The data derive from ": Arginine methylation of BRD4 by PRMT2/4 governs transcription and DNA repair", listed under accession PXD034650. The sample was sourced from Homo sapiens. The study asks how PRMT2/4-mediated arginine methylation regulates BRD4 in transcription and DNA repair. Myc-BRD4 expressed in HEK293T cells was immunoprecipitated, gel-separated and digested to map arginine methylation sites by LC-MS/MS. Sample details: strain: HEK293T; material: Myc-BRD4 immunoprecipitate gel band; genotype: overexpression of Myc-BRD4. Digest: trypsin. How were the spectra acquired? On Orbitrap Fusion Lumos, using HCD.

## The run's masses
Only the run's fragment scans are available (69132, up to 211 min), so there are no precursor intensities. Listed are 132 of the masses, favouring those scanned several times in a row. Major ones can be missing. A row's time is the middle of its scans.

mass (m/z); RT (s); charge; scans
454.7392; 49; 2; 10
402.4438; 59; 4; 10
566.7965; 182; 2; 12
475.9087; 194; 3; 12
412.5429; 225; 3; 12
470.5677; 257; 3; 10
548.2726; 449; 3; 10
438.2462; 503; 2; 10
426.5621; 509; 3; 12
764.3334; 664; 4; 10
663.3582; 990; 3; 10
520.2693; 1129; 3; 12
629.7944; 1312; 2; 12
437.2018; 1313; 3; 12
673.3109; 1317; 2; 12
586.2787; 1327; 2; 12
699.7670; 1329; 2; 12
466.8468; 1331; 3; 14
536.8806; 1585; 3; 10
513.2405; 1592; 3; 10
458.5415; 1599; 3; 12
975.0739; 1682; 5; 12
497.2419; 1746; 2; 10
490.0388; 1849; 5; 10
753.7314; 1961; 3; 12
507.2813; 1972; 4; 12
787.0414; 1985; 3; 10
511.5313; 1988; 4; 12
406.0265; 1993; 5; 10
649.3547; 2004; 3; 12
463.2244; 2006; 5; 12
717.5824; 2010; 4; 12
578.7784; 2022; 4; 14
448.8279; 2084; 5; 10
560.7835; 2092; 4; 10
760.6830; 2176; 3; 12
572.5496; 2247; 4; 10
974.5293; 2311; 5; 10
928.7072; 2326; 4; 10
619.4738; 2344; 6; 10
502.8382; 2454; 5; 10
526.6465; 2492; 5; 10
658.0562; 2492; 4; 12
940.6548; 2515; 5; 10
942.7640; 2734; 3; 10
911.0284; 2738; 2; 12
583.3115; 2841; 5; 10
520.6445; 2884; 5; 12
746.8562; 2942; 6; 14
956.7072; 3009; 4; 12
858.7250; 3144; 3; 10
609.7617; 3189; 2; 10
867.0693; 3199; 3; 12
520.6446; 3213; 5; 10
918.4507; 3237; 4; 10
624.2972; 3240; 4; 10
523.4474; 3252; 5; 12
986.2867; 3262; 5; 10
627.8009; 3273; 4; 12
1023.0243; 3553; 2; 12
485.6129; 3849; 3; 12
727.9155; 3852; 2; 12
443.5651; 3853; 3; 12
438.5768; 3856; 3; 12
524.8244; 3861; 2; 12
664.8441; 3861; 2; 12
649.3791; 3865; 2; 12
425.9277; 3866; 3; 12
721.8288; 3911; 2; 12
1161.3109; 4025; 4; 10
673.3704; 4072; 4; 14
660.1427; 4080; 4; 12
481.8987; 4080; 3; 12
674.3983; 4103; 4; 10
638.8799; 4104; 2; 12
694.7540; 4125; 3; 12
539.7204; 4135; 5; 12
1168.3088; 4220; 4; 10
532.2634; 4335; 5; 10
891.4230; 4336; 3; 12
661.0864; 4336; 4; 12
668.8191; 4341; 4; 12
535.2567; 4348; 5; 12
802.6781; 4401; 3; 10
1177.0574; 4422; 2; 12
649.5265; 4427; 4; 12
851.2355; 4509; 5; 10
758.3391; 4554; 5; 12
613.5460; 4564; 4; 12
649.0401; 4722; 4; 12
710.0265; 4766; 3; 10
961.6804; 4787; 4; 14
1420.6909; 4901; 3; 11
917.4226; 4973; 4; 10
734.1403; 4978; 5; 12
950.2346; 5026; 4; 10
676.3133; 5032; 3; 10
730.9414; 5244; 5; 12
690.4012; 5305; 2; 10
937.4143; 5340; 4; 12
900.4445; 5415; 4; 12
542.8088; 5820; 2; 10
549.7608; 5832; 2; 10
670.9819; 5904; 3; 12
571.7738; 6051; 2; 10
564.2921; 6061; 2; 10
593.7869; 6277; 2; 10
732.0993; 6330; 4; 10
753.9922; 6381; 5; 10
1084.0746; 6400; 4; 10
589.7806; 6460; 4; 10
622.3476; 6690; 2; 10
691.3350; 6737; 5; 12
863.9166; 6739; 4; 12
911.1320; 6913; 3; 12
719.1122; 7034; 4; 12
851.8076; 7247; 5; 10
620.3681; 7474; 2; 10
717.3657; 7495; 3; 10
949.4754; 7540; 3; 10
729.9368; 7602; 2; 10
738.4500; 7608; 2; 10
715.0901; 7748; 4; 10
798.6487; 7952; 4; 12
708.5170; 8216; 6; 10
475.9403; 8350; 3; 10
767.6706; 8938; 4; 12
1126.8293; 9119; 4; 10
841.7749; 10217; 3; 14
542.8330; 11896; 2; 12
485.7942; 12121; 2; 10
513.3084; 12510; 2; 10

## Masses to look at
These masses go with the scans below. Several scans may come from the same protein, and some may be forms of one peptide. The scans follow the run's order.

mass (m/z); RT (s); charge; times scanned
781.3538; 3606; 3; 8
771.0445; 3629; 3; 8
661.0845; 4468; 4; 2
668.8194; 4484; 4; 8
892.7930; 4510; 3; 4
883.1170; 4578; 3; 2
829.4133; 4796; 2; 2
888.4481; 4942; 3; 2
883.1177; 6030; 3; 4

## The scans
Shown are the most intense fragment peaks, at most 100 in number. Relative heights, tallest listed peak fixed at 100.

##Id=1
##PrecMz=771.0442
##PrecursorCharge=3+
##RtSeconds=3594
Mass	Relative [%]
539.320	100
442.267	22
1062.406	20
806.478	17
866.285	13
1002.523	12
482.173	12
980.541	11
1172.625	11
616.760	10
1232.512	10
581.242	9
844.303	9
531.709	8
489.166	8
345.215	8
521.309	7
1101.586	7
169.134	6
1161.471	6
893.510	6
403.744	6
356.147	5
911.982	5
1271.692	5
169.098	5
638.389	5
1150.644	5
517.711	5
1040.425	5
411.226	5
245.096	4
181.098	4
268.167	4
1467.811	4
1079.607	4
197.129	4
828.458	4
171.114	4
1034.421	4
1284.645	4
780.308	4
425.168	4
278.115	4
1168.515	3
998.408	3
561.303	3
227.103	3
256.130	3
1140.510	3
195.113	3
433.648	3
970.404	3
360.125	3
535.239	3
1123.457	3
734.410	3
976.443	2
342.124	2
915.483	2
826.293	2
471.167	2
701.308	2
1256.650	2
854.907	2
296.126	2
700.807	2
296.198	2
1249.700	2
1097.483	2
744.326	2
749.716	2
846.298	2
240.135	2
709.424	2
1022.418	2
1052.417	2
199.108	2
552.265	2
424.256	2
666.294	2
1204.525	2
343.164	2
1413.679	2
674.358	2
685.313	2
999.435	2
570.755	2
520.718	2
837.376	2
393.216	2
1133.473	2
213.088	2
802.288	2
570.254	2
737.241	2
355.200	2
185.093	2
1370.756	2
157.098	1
Peaks accounted for: no assignments
Putative IDs: not identified

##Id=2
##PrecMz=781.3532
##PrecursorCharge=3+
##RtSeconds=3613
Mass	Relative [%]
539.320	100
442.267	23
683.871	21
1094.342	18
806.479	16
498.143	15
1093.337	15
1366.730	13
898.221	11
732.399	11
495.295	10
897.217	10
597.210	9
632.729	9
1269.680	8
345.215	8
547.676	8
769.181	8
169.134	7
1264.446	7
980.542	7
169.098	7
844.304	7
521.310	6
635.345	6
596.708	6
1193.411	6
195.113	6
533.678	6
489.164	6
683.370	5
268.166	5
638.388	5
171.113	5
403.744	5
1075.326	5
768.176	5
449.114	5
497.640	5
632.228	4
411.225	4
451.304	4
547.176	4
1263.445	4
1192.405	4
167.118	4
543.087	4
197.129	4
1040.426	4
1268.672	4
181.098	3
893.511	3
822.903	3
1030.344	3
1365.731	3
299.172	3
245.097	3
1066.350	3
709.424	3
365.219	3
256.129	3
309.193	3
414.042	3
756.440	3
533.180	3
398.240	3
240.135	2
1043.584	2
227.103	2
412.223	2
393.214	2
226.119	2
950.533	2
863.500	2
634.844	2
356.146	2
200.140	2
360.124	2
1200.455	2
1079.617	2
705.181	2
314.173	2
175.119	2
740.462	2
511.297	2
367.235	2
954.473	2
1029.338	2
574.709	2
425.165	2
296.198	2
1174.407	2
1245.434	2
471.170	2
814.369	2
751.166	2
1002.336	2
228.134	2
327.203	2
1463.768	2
Peaks accounted for:
- 181.098: b2-CH4SO
- 245.097: b2
- 256.129: internal-SPA
- 268.166: internal-PAV
- 296.198: internal-PVV
- 327.203: y3-H2O
- 345.215: y3
- 360.124: b3
- 365.219: internal-PAVP
- 367.235: internal-PVVA
- 393.214: internal-PPPT
- 403.744: y8^2
- 425.165: b4-CH4SO
- 442.267: y4
- 489.164: b4
- 521.310: y5-H2O
- 539.320: y5
- 638.388: y6
- 709.424: y7
- 768.176: b6
- 806.479: y8
- 893.511: y9
- 897.217: b7
- 980.542: y10
- 1029.338: b9-CH4SO
- 1075.326: b9-H2O
- 1079.617: y11
- 1093.337: b9
- 1094.342: b9+i
- 1174.407: b10-H2O
- 1192.405: b10
- 1193.411: b10+i
- 1245.434: b11-H2O
- 1263.445: b11
Putative IDs:
* M[Oxidation]PDEPEEPVVAVSSPAVPPPTK plus an iron(III) ion in place of three protons (+52.911 Da), site not determined (0.90)

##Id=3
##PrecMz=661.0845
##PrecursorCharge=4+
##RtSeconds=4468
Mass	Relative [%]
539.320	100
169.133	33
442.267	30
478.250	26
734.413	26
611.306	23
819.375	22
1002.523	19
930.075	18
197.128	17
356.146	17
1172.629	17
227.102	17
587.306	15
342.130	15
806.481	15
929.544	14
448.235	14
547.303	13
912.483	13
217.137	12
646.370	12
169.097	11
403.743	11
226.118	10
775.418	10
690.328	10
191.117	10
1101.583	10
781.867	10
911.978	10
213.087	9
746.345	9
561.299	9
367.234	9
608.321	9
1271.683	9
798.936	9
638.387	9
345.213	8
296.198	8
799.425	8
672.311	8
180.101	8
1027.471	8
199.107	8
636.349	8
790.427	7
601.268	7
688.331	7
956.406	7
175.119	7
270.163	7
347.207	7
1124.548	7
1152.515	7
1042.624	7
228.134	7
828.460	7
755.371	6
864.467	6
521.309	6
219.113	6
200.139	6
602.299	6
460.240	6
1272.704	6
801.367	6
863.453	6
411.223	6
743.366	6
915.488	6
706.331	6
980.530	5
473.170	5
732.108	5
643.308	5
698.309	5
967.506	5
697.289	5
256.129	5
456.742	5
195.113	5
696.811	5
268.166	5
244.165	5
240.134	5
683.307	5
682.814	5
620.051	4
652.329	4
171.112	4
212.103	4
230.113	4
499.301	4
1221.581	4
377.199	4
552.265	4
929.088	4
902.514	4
Peaks accounted for: no assignments
Putative IDs: unidentified

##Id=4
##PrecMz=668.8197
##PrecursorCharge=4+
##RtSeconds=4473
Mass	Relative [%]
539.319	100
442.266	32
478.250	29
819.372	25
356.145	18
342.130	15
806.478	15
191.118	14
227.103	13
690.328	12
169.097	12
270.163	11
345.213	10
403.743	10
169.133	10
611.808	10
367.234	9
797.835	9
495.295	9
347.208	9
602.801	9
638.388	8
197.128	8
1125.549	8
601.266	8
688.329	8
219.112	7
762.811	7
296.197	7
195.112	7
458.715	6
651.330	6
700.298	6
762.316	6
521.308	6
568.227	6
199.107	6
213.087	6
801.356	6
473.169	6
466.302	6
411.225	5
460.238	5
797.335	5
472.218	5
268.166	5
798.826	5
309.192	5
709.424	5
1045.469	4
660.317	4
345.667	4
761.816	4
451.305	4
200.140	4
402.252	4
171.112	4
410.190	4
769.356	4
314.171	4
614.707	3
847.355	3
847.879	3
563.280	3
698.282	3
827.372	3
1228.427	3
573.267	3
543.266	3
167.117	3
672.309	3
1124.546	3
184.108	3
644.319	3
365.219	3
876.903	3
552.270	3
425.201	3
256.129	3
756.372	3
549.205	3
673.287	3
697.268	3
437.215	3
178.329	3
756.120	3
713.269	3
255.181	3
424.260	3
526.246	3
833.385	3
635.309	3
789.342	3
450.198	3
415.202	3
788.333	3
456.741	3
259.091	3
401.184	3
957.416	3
Compared with scan 2, this peptide measures about 330.21 Da heavier. Shared peaks include scan 2's y3, y4, y5, y6, y7, y8 and y8^2. Moved by the same mass: scan 2's b3 to 690.328 (b6 here), b4 to 819.372 (b7 here).
Peaks accounted for:
- 167.117: internal-PP-CO
- 169.097: internal-PA
- 169.133: internal-PV-CO
- 171.112: internal-VA
- 191.118: a2
- 195.112: internal-PP
- 197.128: internal-PV
- 199.107: internal-PT
- 200.140: internal-AK
- 213.087: internal-PD
- 219.112: b2
- 227.103: internal-EP
- 256.129: internal-SPA
- 268.166: internal-PAV
- 270.163: y5^2
- 296.197: internal-PVV
- 342.130: internal-PDE
- 345.213: y3
- 345.667: b6^2
- 347.208: b3
- 356.145: internal-EPE
- 365.219: internal-PAVP
- 367.234: internal-PVVA
- 401.184: b7-H2O^2
- 403.743: y8^2
- 410.190: b7^2
- 424.260: y4-H2O
- 442.266: y4
- 450.198: b8-NH3^2
- 458.715: b8^2
- 460.238: b4-H2O
- 466.302: internal-PVVAV
- 473.169: internal-MPDE
- 478.250: b4
- 521.308: y5-H2O
- 539.319: y5
- 568.227: internal-PDEPE
- 638.388: y6
- 690.328: b6
- 709.424: y7
- 761.816: b13^2
- 762.316: b13^2+i
- 762.811: b13^2+2i
- 797.335: b14^2
- 797.835: b14^2+i
- 801.356: b7-H2O
- 806.478: y8
- 819.372: b7
- 1045.469: b9
Putative IDs:
* FAKMPDEPEEPVVAVSSPAVPPPTK plus an iron(III) ion in place of three protons (+52.911 Da), site not determined (0.90)

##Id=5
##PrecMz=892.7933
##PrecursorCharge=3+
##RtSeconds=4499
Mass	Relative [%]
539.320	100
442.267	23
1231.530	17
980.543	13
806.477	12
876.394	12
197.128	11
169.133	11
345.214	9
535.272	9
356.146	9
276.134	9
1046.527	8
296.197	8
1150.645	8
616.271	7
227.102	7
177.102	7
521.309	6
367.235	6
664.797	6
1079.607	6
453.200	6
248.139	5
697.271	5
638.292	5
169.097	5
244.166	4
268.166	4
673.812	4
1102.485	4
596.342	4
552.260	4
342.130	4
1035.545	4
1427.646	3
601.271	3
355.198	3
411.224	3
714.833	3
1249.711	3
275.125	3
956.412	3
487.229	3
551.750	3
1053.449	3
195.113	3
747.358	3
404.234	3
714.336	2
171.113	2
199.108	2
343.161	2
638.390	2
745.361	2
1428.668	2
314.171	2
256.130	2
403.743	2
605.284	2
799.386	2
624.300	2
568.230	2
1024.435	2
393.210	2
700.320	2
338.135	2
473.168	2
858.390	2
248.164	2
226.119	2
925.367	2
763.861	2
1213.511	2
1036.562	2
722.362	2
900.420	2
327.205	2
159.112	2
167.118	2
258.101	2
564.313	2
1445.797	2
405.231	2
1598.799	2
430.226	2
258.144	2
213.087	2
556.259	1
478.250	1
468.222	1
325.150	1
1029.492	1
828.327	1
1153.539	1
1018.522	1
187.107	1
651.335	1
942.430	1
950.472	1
Against scan 4, the neutral mass is about 4.11 Da heavier. Shared peaks include scan 4's y3, y4, y5, y6, y8 and y8^2. Shifted by that mass, divided by the ion's charge: that scan's b13^2 to 763.861, b14^2 to 799.386.
Peaks accounted for:
- 159.112: internal-VS-CO
- 167.118: internal-PP-CO
- 169.097: internal-PA
- 169.133: internal-PV-CO
- 171.113: internal-VA
- 177.102: a1
- 187.107: internal-VS
- 195.113: internal-PP
- 197.128: internal-PV
- 199.108: internal-PT
- 213.087: internal-PD
- 227.102: internal-EP
- 248.139: a2
- 248.164: y2
- 256.130: internal-SPA
- 258.144: internal-AVS
- 268.166: internal-PAV
- 276.134: b2
- 296.197: internal-PVV
- 327.205: y3-H2O
- 338.135: internal-EPE-H2O
- 342.130: internal-PDE
- 343.161: internal-SSPA
- 345.214: y3
- 355.198: internal-SPAV
- 356.146: internal-EPE
- 367.235: internal-PVVA
- 403.743: y8^2
- 404.234: b3
- 442.267: y4
- 453.200: internal-PEEP
- 473.168: internal-MPDE
- 487.229: b8^2
- 521.309: y5-H2O
- 535.272: b4
- 539.320: y5
- 551.750: b9^2
- 568.230: internal-PDEPE
- 616.271: b10^2
- 638.390: y6
- 651.335: internal-PEEPVV
- 664.797: b11^2
- 697.271: internal-PDEPEE
- 714.336: b12^2
- 714.833: b12^2+i
- 747.358: b6
- 763.861: b13^2
- 799.386: b14^2
- 806.477: y8
- 858.390: b7-H2O
- 876.394: b7
- 956.412: b8-NH3
- 980.543: y10
- 1079.607: y11
- 1102.485: b9
- 1150.645: y12
- 1213.511: b10-H2O
- 1231.530: b10
- 1249.711: y13
- 1427.646: b12
Putative IDs:
* [Carbamidomethyl]-FAKMPDEPEEPVVAVSSPAVPPPTK (0.60)
* FAK[Carbamidomethyl]MPDEPEEPVVAVSSPAVPPPTK (0.05)
* something else (0.35)

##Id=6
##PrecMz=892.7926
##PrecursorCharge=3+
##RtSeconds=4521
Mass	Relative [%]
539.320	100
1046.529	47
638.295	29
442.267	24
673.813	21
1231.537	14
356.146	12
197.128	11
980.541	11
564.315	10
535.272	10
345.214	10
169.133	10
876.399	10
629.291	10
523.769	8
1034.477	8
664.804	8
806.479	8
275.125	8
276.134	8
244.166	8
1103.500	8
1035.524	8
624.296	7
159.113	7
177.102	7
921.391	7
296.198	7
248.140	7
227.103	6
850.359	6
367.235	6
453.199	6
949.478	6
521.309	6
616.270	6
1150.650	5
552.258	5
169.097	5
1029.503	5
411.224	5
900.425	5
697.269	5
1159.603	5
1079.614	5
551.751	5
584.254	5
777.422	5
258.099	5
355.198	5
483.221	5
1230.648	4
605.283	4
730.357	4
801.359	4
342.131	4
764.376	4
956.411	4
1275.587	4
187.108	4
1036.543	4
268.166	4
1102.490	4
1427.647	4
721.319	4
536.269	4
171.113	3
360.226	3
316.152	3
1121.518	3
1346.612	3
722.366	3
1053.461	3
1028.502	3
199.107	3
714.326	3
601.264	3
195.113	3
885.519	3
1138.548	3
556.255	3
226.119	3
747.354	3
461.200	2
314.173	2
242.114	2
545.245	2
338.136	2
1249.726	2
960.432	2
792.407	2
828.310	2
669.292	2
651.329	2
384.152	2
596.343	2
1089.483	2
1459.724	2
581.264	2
Against scan 4, this peptide measures about 4.11 Da heavier. Shared peaks include that scan's y3, y4, y5 and y8.
Peaks accounted for:
- 177.102: a1
- 248.140: a2
- 268.166: internal-PAV
- 276.134: b2
- 296.198: internal-PVV
- 338.136: internal-EPE-H2O
- 342.131: internal-PDE
- 345.214: y3
- 355.198: internal-SPAV
- 356.146: internal-EPE
- 367.235: internal-PVVA
- 442.267: y4
- 453.199: internal-PEEP
- 521.309: y5-H2O
- 535.272: b4
- 539.320: y5
- 551.751: b9^2
- 616.270: b10^2
- 664.804: b11^2
- 697.269: internal-PDEPEE
- 714.326: b12^2
- 747.354: b6
- 806.479: y8
- 876.399: b7
- 956.411: b8-NH3
- 980.541: y10
- 1079.614: y11
- 1102.490: b9
- 1150.650: y12
- 1231.537: b10
- 1249.726: y13
- 1427.647: b12
Putative IDs:
* [Carbamidomethyl]-FAKMPDEPEEPVVAVSSPAVPPPTK (0.55)
* FAK[Carbamidomethyl]MPDEPEEPVVAVSSPAVPPPTK (0.05)
* something else (0.40)

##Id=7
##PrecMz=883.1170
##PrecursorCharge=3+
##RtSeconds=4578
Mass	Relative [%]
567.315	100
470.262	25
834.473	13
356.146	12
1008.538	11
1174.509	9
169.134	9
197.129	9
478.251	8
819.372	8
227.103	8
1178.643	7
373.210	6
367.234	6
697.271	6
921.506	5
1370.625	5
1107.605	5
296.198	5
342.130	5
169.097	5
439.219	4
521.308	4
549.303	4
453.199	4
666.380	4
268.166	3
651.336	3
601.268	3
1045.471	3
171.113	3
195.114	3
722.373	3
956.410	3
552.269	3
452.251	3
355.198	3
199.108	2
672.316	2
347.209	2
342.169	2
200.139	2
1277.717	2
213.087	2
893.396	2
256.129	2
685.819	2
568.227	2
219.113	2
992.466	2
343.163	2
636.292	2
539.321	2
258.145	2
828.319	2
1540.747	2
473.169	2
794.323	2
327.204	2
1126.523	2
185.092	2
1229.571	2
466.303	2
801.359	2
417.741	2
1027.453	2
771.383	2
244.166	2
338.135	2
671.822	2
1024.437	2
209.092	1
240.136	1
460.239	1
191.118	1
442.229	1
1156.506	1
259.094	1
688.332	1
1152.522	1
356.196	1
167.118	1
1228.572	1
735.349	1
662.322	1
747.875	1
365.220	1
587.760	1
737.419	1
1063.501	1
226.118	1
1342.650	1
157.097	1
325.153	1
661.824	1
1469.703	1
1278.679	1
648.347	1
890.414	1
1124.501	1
Against scan 4, this peptide measures about 24.92 Da lighter. Recurring here: scan 4's b2, b3, b4, b7 and b9.
Peaks accounted for:
- 157.097: internal-SP-CO
- 167.118: internal-PP-CO
- 169.097: internal-PA
- 169.134: internal-PV-CO
- 171.113: internal-VA
- 185.092: internal-SP
- 191.118: a2
- 195.114: internal-PP
- 197.129: internal-PV
- 199.108: internal-EP-CO
- 200.139: internal-AK
- 209.092: internal-EP-H2O
- 213.087: internal-PD
- 219.113: b2
- 227.103: internal-EP
- 256.129: internal-SPA
- 258.145: y2-H2O
- 259.094: internal-EE
- 268.166: internal-PAV
- 296.198: internal-PVV
- 338.135: internal-EPE-H2O
- 342.130: internal-PDE
- 343.163: internal-SSPA
- 347.209: b3
- 355.198: y3-H2O
- 356.146: internal-EPE
- 365.220: internal-PAVP
- 367.234: internal-PVVA
- 373.210: y3
- 417.741: y8^2
- 452.251: y4-H2O
- 453.199: internal-PEEP
- 460.239: b4-H2O
- 466.303: internal-PVVAV
- 470.262: y4
- 473.169: internal-MPDE
- 478.251: b4
- 549.303: y5-H2O
- 552.269: internal-PEEPV
- 567.315: y5
- 568.227: internal-PDEPE
- 587.760: b10^2
- 636.292: b11^2
- 651.336: internal-PEEPVV
- 666.380: y6
- 672.316: b6-H2O
- 685.819: b12^2
- 697.271: internal-PDEPEE
- 735.349: b13^2
- 737.419: y7
- 801.359: b7-H2O
- 819.372: b7
- 834.473: y8
- 921.506: y9
- 1008.538: y10
- 1027.453: b9-H2O
- 1045.471: b9
- 1107.605: y11
- 1156.506: b10-H2O
- 1174.509: b10
- 1178.643: y12
- 1277.717: y13
- 1370.625: b12
- 1469.703: b13
- 1540.747: b14
Putative IDs:
* FAKMPDEPEEPVVAVSSPAVPPPT[Formyl]K (0.90)

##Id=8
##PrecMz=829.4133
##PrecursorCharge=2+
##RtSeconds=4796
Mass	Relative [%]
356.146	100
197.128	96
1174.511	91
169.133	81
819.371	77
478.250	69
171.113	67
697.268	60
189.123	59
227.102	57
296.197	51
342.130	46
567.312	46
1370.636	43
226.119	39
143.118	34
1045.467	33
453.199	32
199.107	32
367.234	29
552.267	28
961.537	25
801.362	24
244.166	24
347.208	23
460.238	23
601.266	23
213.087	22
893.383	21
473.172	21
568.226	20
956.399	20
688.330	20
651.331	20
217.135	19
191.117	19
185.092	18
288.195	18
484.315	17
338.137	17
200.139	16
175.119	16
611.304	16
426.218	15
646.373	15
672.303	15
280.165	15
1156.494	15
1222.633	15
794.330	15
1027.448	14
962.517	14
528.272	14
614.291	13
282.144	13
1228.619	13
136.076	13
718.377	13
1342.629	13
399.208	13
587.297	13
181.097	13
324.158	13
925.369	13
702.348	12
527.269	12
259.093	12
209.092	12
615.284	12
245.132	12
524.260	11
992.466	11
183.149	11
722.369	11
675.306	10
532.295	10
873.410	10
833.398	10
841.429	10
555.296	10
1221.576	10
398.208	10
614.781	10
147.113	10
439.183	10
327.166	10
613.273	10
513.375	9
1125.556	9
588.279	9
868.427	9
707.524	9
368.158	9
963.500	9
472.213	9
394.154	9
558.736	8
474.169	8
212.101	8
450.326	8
Relative to scan 7, this peptide measures about 989.52 Da lighter. Recurring here: that scan's b3, b4, b7, b9, b10 and b12. Shifted by that mass: scan 7's y12 to 189.123 (y2 here), y13 to 288.195 (y3 here).
Peaks accounted for:
- 171.113: y2-H2O
- 189.123: y2
- 191.117: a2
- 288.195: y3
- 296.197: internal-PVV
- 338.137: internal-EPE-H2O
- 342.130: internal-PDE
- 347.208: b3
- 356.146: internal-EPE
- 367.234: internal-PVVA
- 439.183: internal-PDEP
- 453.199: internal-PEEP
- 460.238: b4-H2O
- 473.172: internal-MPDE
- 478.250: b4
- 484.315: y5
- 552.267: internal-PEEPV
- 568.226: internal-PDEPE
- 697.268: internal-PDEPEE
- 801.362: b7-H2O
- 819.371: b7
- 1027.448: b9-H2O
- 1045.467: b9
- 1156.494: b10-H2O
- 1174.511: b10
- 1342.629: a12
- 1370.636: b12
Putative IDs:
* FAKMPDEPEEPVVAV (0.99)

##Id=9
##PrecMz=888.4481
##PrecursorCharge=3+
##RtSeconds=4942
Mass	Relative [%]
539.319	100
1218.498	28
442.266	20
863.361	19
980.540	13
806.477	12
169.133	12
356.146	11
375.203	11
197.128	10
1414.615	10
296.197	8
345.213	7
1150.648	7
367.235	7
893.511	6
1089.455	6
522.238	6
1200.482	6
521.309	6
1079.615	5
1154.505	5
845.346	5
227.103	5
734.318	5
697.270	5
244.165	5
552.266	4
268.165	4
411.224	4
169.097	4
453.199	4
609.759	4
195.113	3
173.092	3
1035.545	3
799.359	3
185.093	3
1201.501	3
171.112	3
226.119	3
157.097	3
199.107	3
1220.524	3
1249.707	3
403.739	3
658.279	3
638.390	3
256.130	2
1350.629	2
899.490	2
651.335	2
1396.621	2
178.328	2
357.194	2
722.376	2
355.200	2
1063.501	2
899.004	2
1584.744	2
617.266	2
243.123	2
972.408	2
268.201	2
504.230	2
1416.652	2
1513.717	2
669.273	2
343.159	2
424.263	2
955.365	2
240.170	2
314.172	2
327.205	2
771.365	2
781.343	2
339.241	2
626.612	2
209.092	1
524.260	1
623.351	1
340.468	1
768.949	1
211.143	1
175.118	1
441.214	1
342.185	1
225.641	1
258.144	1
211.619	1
Against scan 4, the neutral mass is about 8.93 Da lighter. The peaks in common include that scan's y3, y4, y5, y6, y8 and y8^2.
Peaks accounted for:
- 157.097: internal-SP-CO
- 169.097: internal-PA
- 169.133: internal-PV-CO
- 171.112: internal-VA
- 185.093: internal-SP
- 195.113: internal-PP
- 197.128: internal-PV
- 199.107: internal-PT
- 209.092: internal-EP-H2O
- 227.103: internal-EP
- 256.130: internal-SPA
- 258.144: internal-AVS
- 268.165: internal-PAV
- 296.197: internal-PVV
- 327.205: y3-H2O
- 343.159: internal-SSPA
- 345.213: y3
- 355.200: internal-SPAV
- 356.146: internal-EPE
- 357.194: b3-H2O
- 367.235: internal-PVVA
- 375.203: b3
- 403.739: y8^2
- 442.266: y4
- 453.199: internal-PEEP
- 504.230: b4-H2O
- 521.309: y5-H2O
- 522.238: b4
- 539.319: y5
- 552.266: internal-PEEPV
- 609.759: b10^2
- 638.390: y6
- 651.335: internal-PEEPVV
- 658.279: b11^2
- 697.270: internal-PDEPEE
- 734.318: b6
- 799.359: b7-CH4SO
- 806.477: y8
- 845.346: b7-H2O
- 863.361: b7
- 893.511: y9
- 980.540: y10
- 1079.615: y11
- 1089.455: b9
- 1150.648: y12
- 1154.505: b10-CH4SO
- 1200.482: b10-H2O
- 1218.498: b10
- 1249.707: y13
- 1350.629: b12-CH4SO
- 1396.621: b12-H2O
- 1414.615: b12
Putative IDs:
* [Formyl]-FAKM[Oxidation]PDEPEEPVVAVSSPAVPPPTK (0.80)
* something else (0.20)

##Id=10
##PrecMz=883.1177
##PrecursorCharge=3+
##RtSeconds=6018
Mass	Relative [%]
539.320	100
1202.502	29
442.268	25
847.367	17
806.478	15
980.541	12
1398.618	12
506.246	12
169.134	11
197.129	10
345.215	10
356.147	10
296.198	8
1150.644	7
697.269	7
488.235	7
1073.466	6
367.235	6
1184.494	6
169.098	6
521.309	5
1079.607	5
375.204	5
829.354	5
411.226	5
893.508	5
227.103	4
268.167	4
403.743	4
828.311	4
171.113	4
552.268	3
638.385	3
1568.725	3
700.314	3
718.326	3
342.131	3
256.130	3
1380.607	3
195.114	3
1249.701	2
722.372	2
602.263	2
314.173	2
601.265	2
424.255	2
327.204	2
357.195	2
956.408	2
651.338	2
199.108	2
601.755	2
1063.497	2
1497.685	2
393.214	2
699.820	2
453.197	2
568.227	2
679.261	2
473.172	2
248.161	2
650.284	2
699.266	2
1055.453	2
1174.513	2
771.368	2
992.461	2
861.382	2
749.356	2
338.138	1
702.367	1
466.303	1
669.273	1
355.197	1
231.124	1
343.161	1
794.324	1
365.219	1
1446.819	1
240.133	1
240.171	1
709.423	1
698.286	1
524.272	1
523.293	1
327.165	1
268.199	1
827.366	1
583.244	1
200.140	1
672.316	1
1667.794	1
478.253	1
Against scan 4, this peptide measures about 24.92 Da lighter. Shared peaks include scan 4's y3, y4, y5, y6, y7, y8 and y8^2. Shifted by that mass, divided by the ion's charge: that scan's b13^2 to 749.356.
Peaks accounted for:
- 169.098: internal-PA
- 169.134: internal-PV-CO
- 171.113: internal-VA
- 195.114: internal-PP
- 197.129: internal-PV
- 199.108: internal-PT
- 200.140: internal-AK
- 227.103: internal-EP
- 248.161: y2
- 256.130: internal-SPA
- 268.167: internal-PAV
- 296.198: internal-PVV
- 327.204: y3-H2O
- 338.138: internal-EPE-H2O
- 342.131: internal-PDE
- 343.161: internal-SSPA
- 345.215: y3
- 355.197: internal-SPAV
- 356.147: internal-EPE
- 357.195: b3-H2O
- 365.219: internal-PAVP
- 367.235: internal-PVVA
- 375.204: b3
- 393.214: internal-PPPT
- 403.743: y8^2
- 424.255: y4-H2O
- 442.268: y4
- 453.197: internal-PEEP
- 466.303: internal-PVVAV
- 473.172: internal-MPDE
- 488.235: b4-H2O
- 506.246: b4
- 521.309: y5-H2O
- 539.320: y5
- 552.268: internal-PEEPV
- 568.227: internal-PDEPE
- 601.755: b10^2
- 638.385: y6
- 650.284: b11^2
- 651.338: internal-PEEPVV
- 697.269: internal-PDEPEE
- 699.820: b12^2
- 700.314: b6-H2O
- 709.423: y7
- 718.326: b6
- 749.356: b13^2
- 806.478: y8
- 829.354: b7-H2O
- 847.367: b7
- 893.508: y9
- 980.541: y10
- 1055.453: b9-H2O
- 1073.466: b9
- 1079.607: y11
- 1150.644: y12
- 1174.513: a10
- 1184.494: b10-H2O
- 1202.502: b10
- 1249.701: y13
- 1380.607: b12-H2O
- 1398.618: b12
- 1497.685: b13
- 1568.725: b14
- 1667.794: b15
Putative IDs:
* [Formyl]-FAKMPDEPEEPVVAVSSPAVPPPTK (0.75)
* something else (0.25)

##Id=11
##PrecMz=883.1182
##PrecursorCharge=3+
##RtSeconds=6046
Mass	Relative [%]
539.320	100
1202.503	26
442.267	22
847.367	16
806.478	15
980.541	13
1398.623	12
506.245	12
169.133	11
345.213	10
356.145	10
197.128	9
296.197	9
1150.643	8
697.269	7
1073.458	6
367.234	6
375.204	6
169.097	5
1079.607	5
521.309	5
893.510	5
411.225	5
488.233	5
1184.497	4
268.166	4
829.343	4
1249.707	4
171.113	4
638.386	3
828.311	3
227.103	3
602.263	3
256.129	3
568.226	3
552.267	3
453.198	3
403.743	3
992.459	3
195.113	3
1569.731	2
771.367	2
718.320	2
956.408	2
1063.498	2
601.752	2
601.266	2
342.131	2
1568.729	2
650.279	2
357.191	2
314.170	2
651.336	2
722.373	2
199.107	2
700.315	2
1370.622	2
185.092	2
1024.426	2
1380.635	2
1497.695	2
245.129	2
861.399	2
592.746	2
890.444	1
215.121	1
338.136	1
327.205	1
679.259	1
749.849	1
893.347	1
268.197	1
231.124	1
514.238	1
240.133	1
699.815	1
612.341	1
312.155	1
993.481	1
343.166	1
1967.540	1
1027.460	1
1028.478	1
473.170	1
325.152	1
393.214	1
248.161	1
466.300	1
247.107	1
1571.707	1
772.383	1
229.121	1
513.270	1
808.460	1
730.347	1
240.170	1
Compared with scan 4, this peptide measures about 24.92 Da lighter. Shared peaks include that scan's y3, y4, y5, y6, y8 and y8^2.
Peaks accounted for:
- 169.097: internal-PA
- 169.133: internal-PV-CO
- 171.113: internal-VA
- 185.092: internal-SP
- 195.113: internal-PP
- 197.128: internal-PV
- 199.107: internal-PT
- 227.103: internal-EP
- 247.107: b2
- 248.161: y2
- 256.129: internal-SPA
- 268.166: internal-PAV
- 296.197: internal-PVV
- 327.205: y3-H2O
- 338.136: internal-EPE-H2O
- 342.131: internal-PDE
- 345.213: y3
- 356.145: internal-EPE
- 357.191: b3-H2O
- 367.234: internal-PVVA
- 375.204: b3
- 393.214: internal-PPPT
- 403.743: y8^2
- 442.267: y4
- 453.198: internal-PEEP
- 466.300: internal-PVVAV
- 473.170: internal-MPDE
- 488.233: b4-H2O
- 506.245: b4
- 521.309: y5-H2O
- 539.320: y5
- 552.267: internal-PEEPV
- 568.226: internal-PDEPE
- 592.746: b10-H2O^2
- 601.752: b10^2
- 638.386: y6
- 650.279: b11^2
- 651.336: internal-PEEPVV
- 697.269: internal-PDEPEE
- 699.815: b12^2
- 700.315: b6-H2O
- 718.320: b6
- 806.478: y8
- 829.343: b7-H2O
- 847.367: b7
- 893.510: y9
- 980.541: y10
- 1073.458: b9
- 1079.607: y11
- 1150.643: y12
- 1184.497: b10-H2O
- 1202.503: b10
- 1249.707: y13
- 1370.622: a12
- 1398.623: b12
- 1497.695: b13
- 1568.729: b14
- 1569.731: b14+i
Putative IDs:
* [Formyl]-FAKMPDEPEEPVVAVSSPAVPPPTK (0.80)
* something else (0.20)

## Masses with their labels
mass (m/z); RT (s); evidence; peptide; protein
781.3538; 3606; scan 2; M[Oxidation]PDEPEEPVVAVSSPAVPPPTK, carrying an iron(III) ion in place of three protons (+52.911 Da) at an undetermined site; BRD4
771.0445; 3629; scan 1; unknown; -
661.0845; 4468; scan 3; unknown; -
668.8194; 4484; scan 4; FAKMPDEPEEPVVAVSSPAVPPPTK with an iron(III) ion in place of three protons (+52.911 Da) (unlocalised); BRD4
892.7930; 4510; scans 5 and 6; [Carbamidomethyl]-FAKMPDEPEEPVVAVSSPAVPPPTK (uncertain); BRD4, if the peptide is right
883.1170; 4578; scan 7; FAKMPDEPEEPVVAVSSPAVPPPT[Formyl]K; BRD4
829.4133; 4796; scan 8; FAKMPDEPEEPVVAV; BRD4
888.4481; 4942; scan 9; [Formyl]-FAKM[Oxidation]PDEPEEPVVAVSSPAVPPPTK (uncertain); BRD4, if the peptide is right
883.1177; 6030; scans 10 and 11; [Formyl]-FAKMPDEPEEPVVAVSSPAVPPPTK (uncertain); BRD4, if the peptide is right

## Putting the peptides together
- Scans 2, 4, 7 and 8: 3 peptides of Bromodomain-containing protein 4 (BRD4, O60885). These scans cover residues 454-478 of its 1362 residues. Scans 5, 6, 9, 10 and 11 may belong here too.